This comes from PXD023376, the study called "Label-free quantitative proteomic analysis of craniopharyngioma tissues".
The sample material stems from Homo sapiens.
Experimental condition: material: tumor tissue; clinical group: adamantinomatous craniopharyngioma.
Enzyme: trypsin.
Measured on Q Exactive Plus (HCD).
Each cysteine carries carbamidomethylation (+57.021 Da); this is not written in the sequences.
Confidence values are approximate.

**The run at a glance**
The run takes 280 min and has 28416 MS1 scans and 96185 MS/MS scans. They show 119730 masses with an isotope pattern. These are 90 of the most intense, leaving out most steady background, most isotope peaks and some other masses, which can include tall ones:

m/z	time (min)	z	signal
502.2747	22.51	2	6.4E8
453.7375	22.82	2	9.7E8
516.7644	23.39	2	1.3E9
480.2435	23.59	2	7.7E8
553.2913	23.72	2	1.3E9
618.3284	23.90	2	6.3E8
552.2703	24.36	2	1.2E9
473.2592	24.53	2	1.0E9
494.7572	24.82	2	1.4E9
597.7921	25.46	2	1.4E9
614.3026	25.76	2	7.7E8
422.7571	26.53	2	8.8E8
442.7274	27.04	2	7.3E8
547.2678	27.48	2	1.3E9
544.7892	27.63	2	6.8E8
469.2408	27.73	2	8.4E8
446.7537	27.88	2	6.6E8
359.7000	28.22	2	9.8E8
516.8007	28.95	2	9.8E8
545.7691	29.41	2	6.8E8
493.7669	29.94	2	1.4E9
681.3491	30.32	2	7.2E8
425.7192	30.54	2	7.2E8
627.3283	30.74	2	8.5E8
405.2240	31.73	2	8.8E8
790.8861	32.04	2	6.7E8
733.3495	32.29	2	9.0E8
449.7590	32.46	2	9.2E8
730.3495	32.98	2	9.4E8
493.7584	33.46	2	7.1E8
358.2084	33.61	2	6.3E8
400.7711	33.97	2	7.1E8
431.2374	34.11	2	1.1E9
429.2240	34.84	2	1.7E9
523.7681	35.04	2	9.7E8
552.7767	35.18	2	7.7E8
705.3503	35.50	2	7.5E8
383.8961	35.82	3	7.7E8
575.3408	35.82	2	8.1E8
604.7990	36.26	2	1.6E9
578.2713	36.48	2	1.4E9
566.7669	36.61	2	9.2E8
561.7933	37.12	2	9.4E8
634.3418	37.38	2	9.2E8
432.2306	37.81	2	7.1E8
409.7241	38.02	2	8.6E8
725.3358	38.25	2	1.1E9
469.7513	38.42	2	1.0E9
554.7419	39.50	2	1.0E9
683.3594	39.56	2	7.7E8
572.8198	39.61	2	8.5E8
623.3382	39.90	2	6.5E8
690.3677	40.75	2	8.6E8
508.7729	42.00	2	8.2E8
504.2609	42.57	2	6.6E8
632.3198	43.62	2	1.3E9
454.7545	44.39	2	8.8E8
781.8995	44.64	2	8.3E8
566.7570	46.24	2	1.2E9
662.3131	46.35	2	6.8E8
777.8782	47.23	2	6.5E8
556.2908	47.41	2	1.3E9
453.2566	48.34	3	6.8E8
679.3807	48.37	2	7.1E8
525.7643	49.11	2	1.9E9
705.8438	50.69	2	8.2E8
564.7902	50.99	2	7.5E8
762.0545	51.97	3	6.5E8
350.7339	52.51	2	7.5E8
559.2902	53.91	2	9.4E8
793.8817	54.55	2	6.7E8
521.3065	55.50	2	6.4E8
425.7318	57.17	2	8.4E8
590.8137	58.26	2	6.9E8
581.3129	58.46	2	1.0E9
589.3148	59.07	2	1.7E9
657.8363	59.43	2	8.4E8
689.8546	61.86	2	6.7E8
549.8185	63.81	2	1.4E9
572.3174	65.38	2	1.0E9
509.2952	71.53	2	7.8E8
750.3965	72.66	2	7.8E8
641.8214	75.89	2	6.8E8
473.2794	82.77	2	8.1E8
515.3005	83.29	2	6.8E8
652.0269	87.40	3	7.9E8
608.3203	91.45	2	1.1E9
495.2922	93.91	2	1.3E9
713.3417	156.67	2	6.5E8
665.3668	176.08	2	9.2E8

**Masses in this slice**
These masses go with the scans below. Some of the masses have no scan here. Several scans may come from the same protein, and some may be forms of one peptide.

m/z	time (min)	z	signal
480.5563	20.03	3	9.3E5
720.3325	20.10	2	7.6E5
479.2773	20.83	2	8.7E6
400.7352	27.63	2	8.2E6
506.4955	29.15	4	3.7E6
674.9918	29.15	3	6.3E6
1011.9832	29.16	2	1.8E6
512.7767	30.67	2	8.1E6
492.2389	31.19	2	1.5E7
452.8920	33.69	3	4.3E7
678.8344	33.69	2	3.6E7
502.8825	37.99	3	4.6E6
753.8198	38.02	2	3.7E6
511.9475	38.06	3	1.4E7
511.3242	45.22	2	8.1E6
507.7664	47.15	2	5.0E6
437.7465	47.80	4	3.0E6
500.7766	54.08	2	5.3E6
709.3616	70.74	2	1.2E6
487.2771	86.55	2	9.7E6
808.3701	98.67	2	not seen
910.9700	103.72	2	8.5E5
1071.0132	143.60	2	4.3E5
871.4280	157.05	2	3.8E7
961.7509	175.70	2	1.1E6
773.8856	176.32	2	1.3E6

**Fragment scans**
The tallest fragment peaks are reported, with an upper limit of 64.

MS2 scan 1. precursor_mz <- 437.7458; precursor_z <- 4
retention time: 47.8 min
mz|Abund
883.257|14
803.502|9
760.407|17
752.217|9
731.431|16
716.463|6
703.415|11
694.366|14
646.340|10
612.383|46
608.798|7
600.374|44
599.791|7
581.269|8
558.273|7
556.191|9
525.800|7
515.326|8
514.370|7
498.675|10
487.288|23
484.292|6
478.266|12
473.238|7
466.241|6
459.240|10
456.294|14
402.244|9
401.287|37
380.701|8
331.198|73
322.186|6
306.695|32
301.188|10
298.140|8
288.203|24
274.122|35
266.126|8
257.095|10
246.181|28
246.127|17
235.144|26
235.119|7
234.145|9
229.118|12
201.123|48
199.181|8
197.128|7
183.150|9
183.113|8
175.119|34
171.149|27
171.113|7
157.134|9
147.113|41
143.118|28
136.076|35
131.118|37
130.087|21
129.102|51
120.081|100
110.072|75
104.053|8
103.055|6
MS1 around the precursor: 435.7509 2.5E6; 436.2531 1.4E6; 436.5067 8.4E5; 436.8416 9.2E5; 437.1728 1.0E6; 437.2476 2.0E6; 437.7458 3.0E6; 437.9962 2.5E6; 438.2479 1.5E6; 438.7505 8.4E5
Proposed peptides:
  FGAHLGQPHSTTIIIR | 0.90
Protein: Integrin beta-4 (ITGB4, P16144)
Ions assigned: H immonium = 110.072, F immonium = 120.081, y1 = 175.119, int. GAH = 266.126, y2 = 288.203, int. AHL = 322.186, y3 = 401.287, b9^2 = 473.238, y4 = 514.370, b11-18^2 = 558.273, b12-18^2 = 608.798, y6 = 716.463, y7 = 803.502

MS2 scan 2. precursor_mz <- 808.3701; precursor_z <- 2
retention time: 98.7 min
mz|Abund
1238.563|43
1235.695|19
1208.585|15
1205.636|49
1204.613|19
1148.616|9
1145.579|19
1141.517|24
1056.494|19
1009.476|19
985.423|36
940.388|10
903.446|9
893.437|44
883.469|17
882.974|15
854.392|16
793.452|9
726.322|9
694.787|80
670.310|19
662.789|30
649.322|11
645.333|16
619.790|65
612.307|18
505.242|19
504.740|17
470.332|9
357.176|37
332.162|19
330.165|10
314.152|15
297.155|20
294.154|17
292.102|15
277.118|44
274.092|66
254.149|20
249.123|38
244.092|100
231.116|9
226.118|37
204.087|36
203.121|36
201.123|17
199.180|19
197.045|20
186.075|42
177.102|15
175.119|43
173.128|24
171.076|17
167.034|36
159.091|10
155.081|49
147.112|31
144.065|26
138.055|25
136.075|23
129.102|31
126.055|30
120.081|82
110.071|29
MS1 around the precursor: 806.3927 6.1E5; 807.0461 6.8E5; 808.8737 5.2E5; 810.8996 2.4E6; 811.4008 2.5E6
Proposed peptides:
  FETPGVMQFSSEEK | 0.99
Protein: 2-oxoglutarate dehydrogenase-like, mitochondrial (OGDHL, Q9ULD0)
Ions assigned: F immonium = 120.081, y1-18 = 129.102, y1 = 147.112, a2 = 249.123, int. PGV = 254.149, b2 = 277.118, y11^2 = 619.790, y12^2 = 670.310, y6 = 726.322, y7 = 854.392, y8 = 985.423, y10 = 1141.517, y11 = 1238.563

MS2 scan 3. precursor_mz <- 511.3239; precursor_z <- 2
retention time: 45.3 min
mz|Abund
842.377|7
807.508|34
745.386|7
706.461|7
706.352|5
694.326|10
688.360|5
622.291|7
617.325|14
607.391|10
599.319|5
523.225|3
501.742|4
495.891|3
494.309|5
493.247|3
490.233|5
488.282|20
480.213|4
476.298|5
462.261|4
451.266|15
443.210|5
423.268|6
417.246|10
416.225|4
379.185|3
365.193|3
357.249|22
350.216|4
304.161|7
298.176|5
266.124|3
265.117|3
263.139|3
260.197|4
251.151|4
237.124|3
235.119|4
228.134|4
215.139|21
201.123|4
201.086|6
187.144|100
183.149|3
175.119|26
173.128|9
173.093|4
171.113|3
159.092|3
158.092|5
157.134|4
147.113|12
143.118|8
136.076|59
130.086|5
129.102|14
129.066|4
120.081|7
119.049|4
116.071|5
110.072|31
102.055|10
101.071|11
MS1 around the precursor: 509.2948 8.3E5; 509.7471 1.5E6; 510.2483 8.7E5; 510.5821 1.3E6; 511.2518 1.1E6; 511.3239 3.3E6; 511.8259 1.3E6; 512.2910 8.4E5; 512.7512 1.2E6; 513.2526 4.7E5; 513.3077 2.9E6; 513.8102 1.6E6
Proposed peptides:
  TLTVLHPLK | 0.99
Protein: Protein YIPF5 (YIPF5, Q969M3)
Ions assigned: H immonium = 110.072, y1-18 = 129.102, y1-17 = 130.086, y1 = 147.113, a2 = 187.144, b2 = 215.139, y2 = 260.197, b3-18 = 298.176, int. VLH = 350.216, y3 = 357.249, int. TVLH = 451.266, y4-18 = 476.298, y4 = 494.309, y5 = 607.391, y6 = 706.461, y7 = 807.508

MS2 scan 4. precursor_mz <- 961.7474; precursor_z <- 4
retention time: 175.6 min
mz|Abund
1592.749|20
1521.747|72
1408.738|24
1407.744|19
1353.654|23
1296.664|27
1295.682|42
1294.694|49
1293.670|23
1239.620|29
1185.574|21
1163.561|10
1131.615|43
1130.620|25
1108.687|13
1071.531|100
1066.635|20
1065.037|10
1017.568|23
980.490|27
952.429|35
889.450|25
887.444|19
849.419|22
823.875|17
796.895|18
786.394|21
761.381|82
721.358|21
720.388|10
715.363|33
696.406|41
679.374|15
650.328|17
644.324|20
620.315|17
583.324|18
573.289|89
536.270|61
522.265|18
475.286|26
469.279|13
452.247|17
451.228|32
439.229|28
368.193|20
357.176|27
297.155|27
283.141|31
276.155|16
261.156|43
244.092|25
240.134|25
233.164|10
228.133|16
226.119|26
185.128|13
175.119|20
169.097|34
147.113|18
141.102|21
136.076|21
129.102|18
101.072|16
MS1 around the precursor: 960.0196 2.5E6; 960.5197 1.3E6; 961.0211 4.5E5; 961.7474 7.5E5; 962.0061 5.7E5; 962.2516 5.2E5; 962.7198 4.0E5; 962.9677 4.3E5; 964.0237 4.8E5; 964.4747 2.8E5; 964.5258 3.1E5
Proposed peptides: none found

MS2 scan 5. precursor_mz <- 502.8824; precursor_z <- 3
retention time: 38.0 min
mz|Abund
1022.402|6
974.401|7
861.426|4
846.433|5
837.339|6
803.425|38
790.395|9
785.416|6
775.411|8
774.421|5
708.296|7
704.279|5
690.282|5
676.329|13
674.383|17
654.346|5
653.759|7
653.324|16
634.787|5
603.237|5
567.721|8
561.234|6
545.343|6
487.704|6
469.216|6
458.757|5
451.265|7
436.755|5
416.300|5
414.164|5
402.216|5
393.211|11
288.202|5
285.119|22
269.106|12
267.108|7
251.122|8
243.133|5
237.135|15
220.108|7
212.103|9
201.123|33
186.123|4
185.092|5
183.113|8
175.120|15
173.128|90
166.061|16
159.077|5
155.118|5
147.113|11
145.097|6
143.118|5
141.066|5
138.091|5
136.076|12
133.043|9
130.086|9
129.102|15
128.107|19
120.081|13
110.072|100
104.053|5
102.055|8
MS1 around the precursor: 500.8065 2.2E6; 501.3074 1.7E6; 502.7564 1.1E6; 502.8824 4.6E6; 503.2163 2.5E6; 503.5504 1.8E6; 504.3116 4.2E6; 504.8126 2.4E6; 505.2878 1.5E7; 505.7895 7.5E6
Proposed peptides:
  VTTACHEFFEHE | 0.99
Protein: Protein S100-B (S100B, P04271)
Ions assigned: E immonium = 102.055, H immonium = 110.072, F immonium = 120.081, C(cam) immonium = 133.043, a2 = 173.128, b2-18 = 183.113, b2 = 201.123, y2-18 = 267.108, y2 = 285.119, y3 = 414.164, y7^2 = 487.704, y4 = 561.234, y8^2 = 567.721, y9^2 = 603.237, y10^2 = 653.759, y5-18 = 690.282, y11^2 = 704.279, y5 = 708.296, y6 = 837.339, y7 = 974.401

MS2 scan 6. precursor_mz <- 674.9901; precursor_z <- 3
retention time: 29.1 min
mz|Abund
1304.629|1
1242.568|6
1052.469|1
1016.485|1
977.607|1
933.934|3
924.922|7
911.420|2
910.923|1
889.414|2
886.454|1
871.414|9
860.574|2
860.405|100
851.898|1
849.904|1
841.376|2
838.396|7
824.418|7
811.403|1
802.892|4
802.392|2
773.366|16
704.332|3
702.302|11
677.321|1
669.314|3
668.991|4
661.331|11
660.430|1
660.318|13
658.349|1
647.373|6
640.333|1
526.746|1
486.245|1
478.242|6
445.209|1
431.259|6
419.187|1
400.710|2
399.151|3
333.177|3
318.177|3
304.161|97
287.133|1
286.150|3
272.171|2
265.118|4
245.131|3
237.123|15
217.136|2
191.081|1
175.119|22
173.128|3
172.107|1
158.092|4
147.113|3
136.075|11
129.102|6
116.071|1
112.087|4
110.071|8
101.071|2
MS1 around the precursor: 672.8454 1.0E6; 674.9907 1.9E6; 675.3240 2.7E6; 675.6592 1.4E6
Proposed peptides:
  TYGRPEGQYLRPGEDER | 0.99
Protein: Laminin subunit gamma-3 (LAMC3, Q9Y6N6)
Ions assigned: Q immonium = 101.071, R-17 immonium = 112.087, Y immonium = 136.075, y1-17 = 158.092, y1 = 175.119, a2 = 237.123, b2 = 265.118, y2-18 = 286.150, y2-17 = 287.133, y2 = 304.161, int. PGED = 399.151, y3 = 419.187, b8^2 = 445.209, b4 = 478.242, y8^2 = 486.245, b9^2 = 526.746, y11^2 = 660.318, b11^2 = 661.331, prec-18^3 = 668.991, prec-17^3 = 669.314, y6 = 702.302, b6 = 704.332, y13^2 = 773.366, b14^2 = 802.892, y7-17 = 841.376, b15-17^2 = 851.898, b15^2 = 860.405, b8 = 889.414, b16^2 = 924.922, b9 = 1052.469, b11-17 = 1304.629

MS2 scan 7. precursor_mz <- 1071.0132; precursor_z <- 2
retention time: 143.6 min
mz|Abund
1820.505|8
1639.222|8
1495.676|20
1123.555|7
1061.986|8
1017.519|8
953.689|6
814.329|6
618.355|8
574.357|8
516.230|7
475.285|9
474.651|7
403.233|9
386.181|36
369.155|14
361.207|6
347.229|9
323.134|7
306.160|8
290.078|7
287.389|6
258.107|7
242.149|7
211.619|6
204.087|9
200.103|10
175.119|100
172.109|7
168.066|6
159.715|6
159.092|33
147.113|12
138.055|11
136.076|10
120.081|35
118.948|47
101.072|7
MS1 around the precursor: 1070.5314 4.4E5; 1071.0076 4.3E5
Proposed peptides:
  QAWFIENEEQEYVQTVK | 0.99
Protein: Annexin A1 (ANXA1, P04083)
Ions assigned: a1 = 101.072, F immonium = 120.081, Y immonium = 136.076, y1 = 147.113, W immonium = 159.092, a2 = 172.109, b2 = 200.103, int. EQ = 258.107, y3 = 347.229, b3-17 = 369.155, b3 = 386.181, y4 = 475.285, b4-17 = 516.230, y5 = 574.357, prec-18^2 = 1061.986, y9 = 1123.555, y12 = 1495.676

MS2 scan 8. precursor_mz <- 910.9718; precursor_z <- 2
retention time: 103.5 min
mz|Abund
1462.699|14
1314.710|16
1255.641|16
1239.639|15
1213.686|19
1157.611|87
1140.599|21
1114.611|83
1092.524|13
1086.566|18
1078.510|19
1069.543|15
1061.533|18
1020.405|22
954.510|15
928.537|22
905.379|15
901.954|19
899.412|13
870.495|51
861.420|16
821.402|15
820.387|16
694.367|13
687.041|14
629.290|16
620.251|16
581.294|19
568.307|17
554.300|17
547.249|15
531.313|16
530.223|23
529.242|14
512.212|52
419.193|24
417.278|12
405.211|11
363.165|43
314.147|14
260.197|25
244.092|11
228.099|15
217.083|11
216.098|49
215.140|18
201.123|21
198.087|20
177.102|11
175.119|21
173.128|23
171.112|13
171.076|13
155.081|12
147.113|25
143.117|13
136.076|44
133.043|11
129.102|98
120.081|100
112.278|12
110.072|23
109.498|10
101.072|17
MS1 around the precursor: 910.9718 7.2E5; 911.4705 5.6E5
Proposed peptides:
  QSFTTVADTPENLR[+0.9840]LK | 0.90
Protein: Isoform 2 of Nebulette (NEBL, O76041-2)
Ions assigned: a1 = 101.072, F immonium = 120.081, y1-18 = 129.102, y1 = 147.113, b2-18 = 198.087, b2 = 216.098, y2 = 260.197, b3 = 363.165, y3 = 417.278, b5-18 = 547.249, y7 = 870.495, prec-18^2 = 901.954, y8-17 = 954.510, y9-17 = 1069.543, y9 = 1086.566, y10-17 = 1140.599, y10 = 1157.611, y11-17 = 1239.639

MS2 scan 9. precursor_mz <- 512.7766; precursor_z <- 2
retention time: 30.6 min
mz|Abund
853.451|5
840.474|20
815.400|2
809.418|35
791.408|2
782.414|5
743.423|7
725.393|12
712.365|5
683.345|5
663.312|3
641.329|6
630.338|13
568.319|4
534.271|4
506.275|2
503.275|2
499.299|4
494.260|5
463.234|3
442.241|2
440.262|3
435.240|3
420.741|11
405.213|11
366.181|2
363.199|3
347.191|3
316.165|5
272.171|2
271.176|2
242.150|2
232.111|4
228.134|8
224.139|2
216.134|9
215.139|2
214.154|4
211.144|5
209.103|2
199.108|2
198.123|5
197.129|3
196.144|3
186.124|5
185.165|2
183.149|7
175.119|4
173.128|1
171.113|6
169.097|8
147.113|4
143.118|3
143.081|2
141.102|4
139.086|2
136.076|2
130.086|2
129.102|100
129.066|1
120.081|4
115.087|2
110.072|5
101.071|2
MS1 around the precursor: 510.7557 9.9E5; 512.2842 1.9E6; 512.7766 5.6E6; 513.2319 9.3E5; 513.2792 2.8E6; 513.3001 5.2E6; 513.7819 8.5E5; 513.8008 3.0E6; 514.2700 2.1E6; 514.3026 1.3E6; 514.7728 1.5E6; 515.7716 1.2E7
Proposed peptides:
  SKPAFFAEK | 0.99
Protein: Annexin A1 (ANXA1, P04083)
Ions assigned: F immonium = 120.081, y1-18 = 129.102, y1-17 = 130.086, y1 = 147.113, b2-18 = 198.123, b2-17 = 199.108, b2 = 216.134, int. PAF = 316.165, y3 = 347.191, int. AFF = 366.181, y7^2 = 405.213, int. PAFF = 463.234, y4 = 494.260, int. PAFFA = 534.271, y5 = 641.329, int. PAFFAE = 663.312, y6 = 712.365, y7-18 = 791.408, y7 = 809.418

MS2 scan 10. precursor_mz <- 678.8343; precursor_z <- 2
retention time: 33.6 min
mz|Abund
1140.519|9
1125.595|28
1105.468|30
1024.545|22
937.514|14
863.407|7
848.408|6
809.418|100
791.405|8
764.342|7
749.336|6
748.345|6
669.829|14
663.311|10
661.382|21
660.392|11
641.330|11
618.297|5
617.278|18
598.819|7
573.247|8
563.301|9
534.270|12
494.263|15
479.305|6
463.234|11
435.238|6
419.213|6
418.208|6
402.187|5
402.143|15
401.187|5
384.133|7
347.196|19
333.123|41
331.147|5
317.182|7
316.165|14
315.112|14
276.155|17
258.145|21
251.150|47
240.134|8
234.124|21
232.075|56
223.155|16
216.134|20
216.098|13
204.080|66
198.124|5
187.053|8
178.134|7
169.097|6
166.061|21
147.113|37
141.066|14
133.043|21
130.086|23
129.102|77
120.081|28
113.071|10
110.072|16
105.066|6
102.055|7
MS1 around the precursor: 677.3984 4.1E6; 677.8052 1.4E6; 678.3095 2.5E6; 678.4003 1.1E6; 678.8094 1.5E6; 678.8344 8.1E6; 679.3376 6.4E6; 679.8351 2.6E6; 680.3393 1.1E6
Relative to scan 9, the neutral mass is about 332.12 Da heavier. Recurring here: that scan's y1, y3, y4, y5 and y7.
Proposed peptides:
  CATSKPAFFAEK | 0.99
Protein: Annexin A1 (ANXA1, P04083)
Ions assigned: E immonium = 102.055, F immonium = 120.081, y1-18 = 129.102, y1-17 = 130.086, a1 = 133.043, y1 = 147.113, int. PA = 169.097, int. SK-18 = 198.124, a2 = 204.080, int. SK = 216.134, b2 = 232.075, y2-18 = 258.145, y2 = 276.155, b3-18 = 315.112, int. PAF = 316.165, int. TSK = 317.182, b3 = 333.123, y3 = 347.196, b4-18 = 402.143, int. PAFF = 463.234, y4 = 494.263, int. PAFFA = 534.270, y10^2 = 563.301, y11^2 = 598.819, y5 = 641.330, int. PAFFAE = 663.311, prec-18^2 = 669.829, y7-18 = 791.405, y7 = 809.418, b8 = 863.407, y8 = 937.514, y9 = 1024.545, y10 = 1125.595

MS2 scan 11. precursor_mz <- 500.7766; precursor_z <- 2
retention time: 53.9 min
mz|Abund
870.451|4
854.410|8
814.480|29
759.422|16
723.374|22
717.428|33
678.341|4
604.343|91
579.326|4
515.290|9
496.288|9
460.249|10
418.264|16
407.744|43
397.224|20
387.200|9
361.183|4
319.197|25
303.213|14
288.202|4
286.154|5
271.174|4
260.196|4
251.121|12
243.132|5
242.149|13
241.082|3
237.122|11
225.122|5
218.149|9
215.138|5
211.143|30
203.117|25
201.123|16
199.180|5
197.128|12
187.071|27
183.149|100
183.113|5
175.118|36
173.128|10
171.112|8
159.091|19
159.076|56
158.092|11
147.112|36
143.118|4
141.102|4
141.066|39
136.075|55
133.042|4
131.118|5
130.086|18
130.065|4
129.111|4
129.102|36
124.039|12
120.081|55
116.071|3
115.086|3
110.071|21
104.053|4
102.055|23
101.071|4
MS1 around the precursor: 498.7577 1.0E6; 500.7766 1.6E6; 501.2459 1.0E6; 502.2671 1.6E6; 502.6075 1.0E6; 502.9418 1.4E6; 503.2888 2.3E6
Proposed peptides:
  GEPIWVTAK | 0.99
Protein: Ectonucleotide pyrophosphatase/phosphodiesterase family member 1 (ENPP1, P22413)
Ions assigned: E immonium = 102.055, y1-18 = 129.102, y1-17 = 130.086, y1 = 147.112, a2 = 159.076, W immonium = 159.091, b2 = 187.071, y2-17 = 201.123, y2 = 218.149, y3 = 319.197, int. WVT = 387.200, int. PIW = 397.224, y7^2 = 407.744, y4 = 418.264, int. PIWV = 496.288, y5 = 604.343, y6 = 717.428, y7 = 814.480

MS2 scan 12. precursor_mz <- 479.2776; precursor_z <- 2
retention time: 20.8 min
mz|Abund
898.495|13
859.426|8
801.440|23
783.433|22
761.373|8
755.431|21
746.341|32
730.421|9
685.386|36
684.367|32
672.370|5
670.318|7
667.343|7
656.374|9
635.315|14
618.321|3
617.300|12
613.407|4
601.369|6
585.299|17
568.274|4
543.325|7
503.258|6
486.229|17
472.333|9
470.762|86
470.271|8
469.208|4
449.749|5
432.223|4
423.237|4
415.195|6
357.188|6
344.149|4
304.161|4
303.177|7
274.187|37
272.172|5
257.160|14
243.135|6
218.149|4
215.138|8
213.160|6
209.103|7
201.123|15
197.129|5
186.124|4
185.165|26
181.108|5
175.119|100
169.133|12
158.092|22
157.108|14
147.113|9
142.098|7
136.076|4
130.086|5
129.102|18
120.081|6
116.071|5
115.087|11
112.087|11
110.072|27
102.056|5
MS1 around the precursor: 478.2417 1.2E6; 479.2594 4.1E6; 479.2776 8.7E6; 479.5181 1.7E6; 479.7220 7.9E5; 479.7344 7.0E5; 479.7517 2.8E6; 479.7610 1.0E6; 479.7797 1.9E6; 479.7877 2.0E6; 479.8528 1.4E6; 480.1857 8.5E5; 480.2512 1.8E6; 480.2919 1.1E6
Proposed peptides:
  RAEEVVVR | 0.99
Protein: Integrin beta-4 (ITGB4, P16144)
Ions assigned: E immonium = 102.056, R-17 immonium = 112.087, y1-18 = 157.108, y1-17 = 158.092, y1 = 175.119, y2-17 = 257.160, y2 = 274.187, b3 = 357.188, b4-17 = 469.208, prec-18^2 = 470.271, prec-17^2 = 470.762, b4 = 486.229, b5-17 = 568.274, b5 = 585.299, y5 = 601.369, a6 = 656.374, b6-17 = 667.343, b6 = 684.367, b7 = 783.433, y7 = 801.440
Probable co-eluting peptide: VLENAEGAR, charge 2, m/z 479.75; its peaks: b2 = 213.160, y3 = 303.177, y4 = 432.223, y5 = 503.258, y6 = 617.300, y7 = 746.341, y8 = 859.426

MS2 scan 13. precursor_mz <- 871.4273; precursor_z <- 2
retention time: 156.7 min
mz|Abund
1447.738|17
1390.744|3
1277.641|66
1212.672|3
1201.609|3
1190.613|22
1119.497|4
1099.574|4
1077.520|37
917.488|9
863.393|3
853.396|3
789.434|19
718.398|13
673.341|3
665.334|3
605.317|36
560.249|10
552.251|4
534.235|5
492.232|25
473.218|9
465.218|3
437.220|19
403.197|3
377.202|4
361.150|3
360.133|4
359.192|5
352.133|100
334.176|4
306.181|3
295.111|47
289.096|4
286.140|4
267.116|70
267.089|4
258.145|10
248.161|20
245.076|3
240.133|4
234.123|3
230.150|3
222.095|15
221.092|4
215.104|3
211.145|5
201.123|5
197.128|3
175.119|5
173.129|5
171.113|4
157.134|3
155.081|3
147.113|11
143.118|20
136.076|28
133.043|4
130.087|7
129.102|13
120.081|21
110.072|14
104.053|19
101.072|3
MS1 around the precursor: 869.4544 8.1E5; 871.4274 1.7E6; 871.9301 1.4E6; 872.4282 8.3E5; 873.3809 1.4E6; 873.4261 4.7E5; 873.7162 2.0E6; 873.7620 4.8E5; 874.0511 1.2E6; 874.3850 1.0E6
Proposed peptides:
  MYGISLCQAILDETK | 0.99
Protein: Annexin A1 (ANXA1, P04083)
Ions assigned: Q immonium = 101.072, M immonium = 104.053, y1-18 = 129.102, y1-17 = 130.087, C(cam) immonium = 133.043, Y immonium = 136.076, int. GI-28 = 143.118, y1 = 147.113, int. GI = 171.113, int. IS-28 = 173.129, int. IS = 201.123, int. YG = 221.092, y2-18 = 230.150, int. GIS-18 = 240.133, int. DE = 245.076, y2 = 248.161, int. GIS = 258.145, a2 = 267.116, int. CQ = 289.096, b2 = 295.111, int. YGI = 334.176, b3 = 352.133, y3-18 = 359.192, int. CQA = 360.133, y3 = 377.202, a4 = 437.220, b4 = 465.218, int. LCQA = 473.218, y4 = 492.232, b5-18 = 534.235, b5 = 552.251, y5 = 605.317, b6 = 665.334, y6 = 718.398, y7 = 789.434, y8 = 917.488, y9 = 1077.520, y10 = 1190.613, y11 = 1277.641, y12 = 1390.744, y13 = 1447.738

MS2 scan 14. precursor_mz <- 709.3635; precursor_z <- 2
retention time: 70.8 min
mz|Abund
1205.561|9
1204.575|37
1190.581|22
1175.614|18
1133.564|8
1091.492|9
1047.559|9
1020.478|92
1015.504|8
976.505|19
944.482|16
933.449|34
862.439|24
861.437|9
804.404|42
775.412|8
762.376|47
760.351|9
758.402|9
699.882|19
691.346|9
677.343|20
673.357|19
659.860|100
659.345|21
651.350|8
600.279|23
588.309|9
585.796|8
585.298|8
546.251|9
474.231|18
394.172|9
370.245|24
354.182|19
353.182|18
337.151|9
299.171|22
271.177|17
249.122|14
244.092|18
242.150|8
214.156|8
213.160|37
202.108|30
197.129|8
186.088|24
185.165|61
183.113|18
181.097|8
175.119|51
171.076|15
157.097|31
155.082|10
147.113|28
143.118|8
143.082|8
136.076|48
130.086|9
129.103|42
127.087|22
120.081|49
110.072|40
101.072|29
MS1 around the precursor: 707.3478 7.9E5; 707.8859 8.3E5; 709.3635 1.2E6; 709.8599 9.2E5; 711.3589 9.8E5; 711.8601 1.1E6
Proposed peptides:
  VGAGLSEMEQQIR | 0.90
Protein: Laminin subunit gamma-3 (LAMC3, Q9Y6N6)
Ions assigned: Q immonium = 101.072, a2 = 129.103, b2 = 157.097, y1 = 175.119, int. GAG = 186.088, int. AGL = 242.150, y2-17 = 271.177, int. GAGL = 299.171, y5 = 673.357, y6 = 804.404, y7 = 933.449, y8 = 1020.478, y9 = 1133.564, y10 = 1190.581

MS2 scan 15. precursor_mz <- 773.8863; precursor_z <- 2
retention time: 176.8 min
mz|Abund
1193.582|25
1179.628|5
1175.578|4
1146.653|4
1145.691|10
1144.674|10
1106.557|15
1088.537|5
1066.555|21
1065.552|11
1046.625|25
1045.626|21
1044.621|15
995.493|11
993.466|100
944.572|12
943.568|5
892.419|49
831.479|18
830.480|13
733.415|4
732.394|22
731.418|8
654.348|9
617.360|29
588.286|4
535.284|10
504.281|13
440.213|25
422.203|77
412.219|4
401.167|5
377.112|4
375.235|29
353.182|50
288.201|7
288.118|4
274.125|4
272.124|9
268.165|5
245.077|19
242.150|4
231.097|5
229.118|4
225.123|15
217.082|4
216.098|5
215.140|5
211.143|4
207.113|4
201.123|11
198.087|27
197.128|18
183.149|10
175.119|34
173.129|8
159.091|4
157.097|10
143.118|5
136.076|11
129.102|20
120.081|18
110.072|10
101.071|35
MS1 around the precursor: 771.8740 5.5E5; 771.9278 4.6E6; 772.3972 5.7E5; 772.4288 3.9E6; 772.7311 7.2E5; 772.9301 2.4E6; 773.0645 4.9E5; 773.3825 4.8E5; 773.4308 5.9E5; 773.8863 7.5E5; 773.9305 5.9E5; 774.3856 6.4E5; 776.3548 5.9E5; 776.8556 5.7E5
Proposed peptides:
  LESEGSPETLTN[+0.9840]LR | 0.30
  something else | 0.70
Protein: Very-long-chain (3R)-3-hydroxyacyl-CoA dehydratase 3 (HACD3, Q9P035), if the peptide is right
Ions assigned: y1 = 175.119, a2 = 215.140, b2-18 = 225.123, y2 = 288.201, y4 = 504.281, y5 = 617.360, y10 = 1088.537

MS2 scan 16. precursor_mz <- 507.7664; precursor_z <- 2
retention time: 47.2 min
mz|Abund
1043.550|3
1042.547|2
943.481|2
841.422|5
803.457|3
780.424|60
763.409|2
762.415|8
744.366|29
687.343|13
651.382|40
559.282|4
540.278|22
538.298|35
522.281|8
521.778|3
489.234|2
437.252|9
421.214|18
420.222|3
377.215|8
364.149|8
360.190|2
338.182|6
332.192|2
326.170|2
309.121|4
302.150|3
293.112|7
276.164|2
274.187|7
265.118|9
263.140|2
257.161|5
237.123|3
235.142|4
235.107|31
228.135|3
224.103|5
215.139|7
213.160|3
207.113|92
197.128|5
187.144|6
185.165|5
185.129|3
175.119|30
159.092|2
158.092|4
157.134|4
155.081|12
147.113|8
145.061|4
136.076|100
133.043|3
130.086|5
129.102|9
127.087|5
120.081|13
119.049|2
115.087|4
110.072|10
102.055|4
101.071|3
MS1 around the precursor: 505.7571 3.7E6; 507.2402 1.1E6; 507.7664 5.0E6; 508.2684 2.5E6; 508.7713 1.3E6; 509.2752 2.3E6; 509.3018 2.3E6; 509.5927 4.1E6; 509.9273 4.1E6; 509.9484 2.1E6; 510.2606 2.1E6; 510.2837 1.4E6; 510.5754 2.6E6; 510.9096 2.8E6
Proposed peptides:
  AYEITYVR | 0.99
Protein: Laminin subunit gamma-3 (LAMC3, Q9Y6N6)
Ions assigned: E immonium = 102.055, Y immonium = 136.076, y1-17 = 158.092, y1 = 175.119, int. IT-28 = 187.144, int. IT-18 = 197.128, a2 = 207.113, int. IT = 215.139, b2 = 235.107, int. YV-28 = 235.142, int. TY-28 = 237.123, y2-17 = 257.161, int. YV = 263.140, int. TY = 265.118, y2 = 274.187, int. YE = 293.112, b3 = 364.149, y3-17 = 420.222, y3 = 437.252, y4 = 538.298, y5 = 651.382, y6-18 = 762.415, y6 = 780.424, y7 = 943.481

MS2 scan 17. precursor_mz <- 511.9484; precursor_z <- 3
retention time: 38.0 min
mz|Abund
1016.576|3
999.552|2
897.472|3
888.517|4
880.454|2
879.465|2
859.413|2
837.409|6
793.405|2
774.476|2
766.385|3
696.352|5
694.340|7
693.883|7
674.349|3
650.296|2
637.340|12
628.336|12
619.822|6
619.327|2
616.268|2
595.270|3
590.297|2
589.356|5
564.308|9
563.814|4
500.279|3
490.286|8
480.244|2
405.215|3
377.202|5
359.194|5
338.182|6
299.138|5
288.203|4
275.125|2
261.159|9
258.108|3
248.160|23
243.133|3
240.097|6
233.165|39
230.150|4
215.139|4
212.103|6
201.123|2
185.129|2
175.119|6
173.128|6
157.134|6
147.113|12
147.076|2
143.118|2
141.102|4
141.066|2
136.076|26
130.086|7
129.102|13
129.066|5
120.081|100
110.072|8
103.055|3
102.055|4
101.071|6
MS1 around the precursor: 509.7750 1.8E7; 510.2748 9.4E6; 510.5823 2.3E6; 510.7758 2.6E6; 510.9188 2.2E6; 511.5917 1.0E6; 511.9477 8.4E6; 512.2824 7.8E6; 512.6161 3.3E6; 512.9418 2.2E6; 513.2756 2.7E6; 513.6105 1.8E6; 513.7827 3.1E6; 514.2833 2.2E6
Proposed peptides:
  QAAKTEIEKLQM[+15.9949]K | 0.35
  something else | 0.65
Protein: Proteasome subunit alpha type-3 (PSMA3, P25788), if the peptide is right
Ions assigned: a1 = 101.071, E immonium = 102.055, y1-18 = 129.102, y1-17 = 130.086, y1 = 147.113, y2-64 = 230.150, b5 = 500.279, b9 = 999.552

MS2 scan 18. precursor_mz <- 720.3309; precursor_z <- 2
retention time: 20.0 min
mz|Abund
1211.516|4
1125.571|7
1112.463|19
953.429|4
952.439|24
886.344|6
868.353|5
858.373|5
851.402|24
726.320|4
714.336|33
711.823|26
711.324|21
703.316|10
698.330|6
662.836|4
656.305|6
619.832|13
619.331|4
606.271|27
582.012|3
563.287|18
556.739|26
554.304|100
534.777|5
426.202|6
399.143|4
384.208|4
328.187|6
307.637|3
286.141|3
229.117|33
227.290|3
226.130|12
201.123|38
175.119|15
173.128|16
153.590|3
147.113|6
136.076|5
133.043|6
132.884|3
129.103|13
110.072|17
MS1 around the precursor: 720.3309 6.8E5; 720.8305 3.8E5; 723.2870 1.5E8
Proposed peptides:
  EVVCTHCPPGQR | 0.99
Protein: Laminin subunit gamma-3 (LAMC3, Q9Y6N6)
Ions assigned: H immonium = 110.072, C(cam) immonium = 133.043, y1 = 175.119, a2 = 201.123, b2 = 229.117, b3 = 328.187, int. CTH = 399.143, y7^2 = 426.202, y5 = 554.304, y9^2 = 556.739, y10^2 = 606.271, a6 = 698.330, prec-18^2 = 711.324, prec-17^2 = 711.823, y6 = 714.336, b6 = 726.320, y7 = 851.402, b7-18 = 868.353, b7 = 886.344, y8 = 952.439, y9 = 1112.463

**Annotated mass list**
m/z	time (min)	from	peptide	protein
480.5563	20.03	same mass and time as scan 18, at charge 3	EVVCTHCPPGQR	LAMC3
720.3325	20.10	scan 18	EVVCTHCPPGQR	LAMC3
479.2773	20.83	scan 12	RAEEVVVR	ITGB4
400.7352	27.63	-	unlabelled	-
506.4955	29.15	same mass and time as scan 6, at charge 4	TYGRPEGQYLRPGEDER	LAMC3
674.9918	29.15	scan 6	TYGRPEGQYLRPGEDER	LAMC3
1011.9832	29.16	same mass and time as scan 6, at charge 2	TYGRPEGQYLRPGEDER	LAMC3
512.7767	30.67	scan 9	SKPAFFAEK	ANXA1
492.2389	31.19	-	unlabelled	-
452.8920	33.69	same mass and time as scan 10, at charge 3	CATSKPAFFAEK	ANXA1
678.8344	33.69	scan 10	CATSKPAFFAEK	ANXA1
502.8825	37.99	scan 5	VTTACHEFFEHE	S100B
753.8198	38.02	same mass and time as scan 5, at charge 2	VTTACHEFFEHE	S100B
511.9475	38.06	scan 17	QAAKTEIEKLQM[+15.9949]K (only a guess)	PSMA3, if the peptide is right
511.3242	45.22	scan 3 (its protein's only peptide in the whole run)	TLTVLHPLK	YIPF5 (rests on one peptide)
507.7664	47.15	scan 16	AYEITYVR	LAMC3
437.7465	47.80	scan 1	FGAHLGQPHSTTIIIR	ITGB4
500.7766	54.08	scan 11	GEPIWVTAK	ENPP1
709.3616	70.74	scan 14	VGAGLSEMEQQIR	LAMC3
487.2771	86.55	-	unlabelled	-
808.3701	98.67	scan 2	FETPGVMQFSSEEK	OGDHL
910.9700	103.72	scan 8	QSFTTVADTPENLR[+0.9840]LK	NEBL
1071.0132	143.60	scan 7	QAWFIENEEQEYVQTVK	ANXA1
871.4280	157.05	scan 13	MYGISLCQAILDETK	ANXA1
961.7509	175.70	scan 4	unlabelled	-
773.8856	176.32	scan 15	LESEGSPETLTN[+0.9840]LR (only a guess)	HACD3, if the peptide is right

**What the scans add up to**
- Scans 1 and 12: 2 peptides of Integrin beta-4 (ITGB4, P16144). These scans cover residues 663-670 and 1088-1103 of its 1822 residues.
- Scans 6, 14, 16 and 18: 4 peptides of Laminin subunit gamma-3 (LAMC3, Q9Y6N6). These scans cover residues 127-134, 170-186, 771-782 and 1460-1472 of its 1575 residues.
- Scans 7, 9, 10 and 13: 4 peptides of Annexin A1 (ANXA1, P04083). These scans cover residues 10-26, 270-281 and 318-332 of its 346 residues.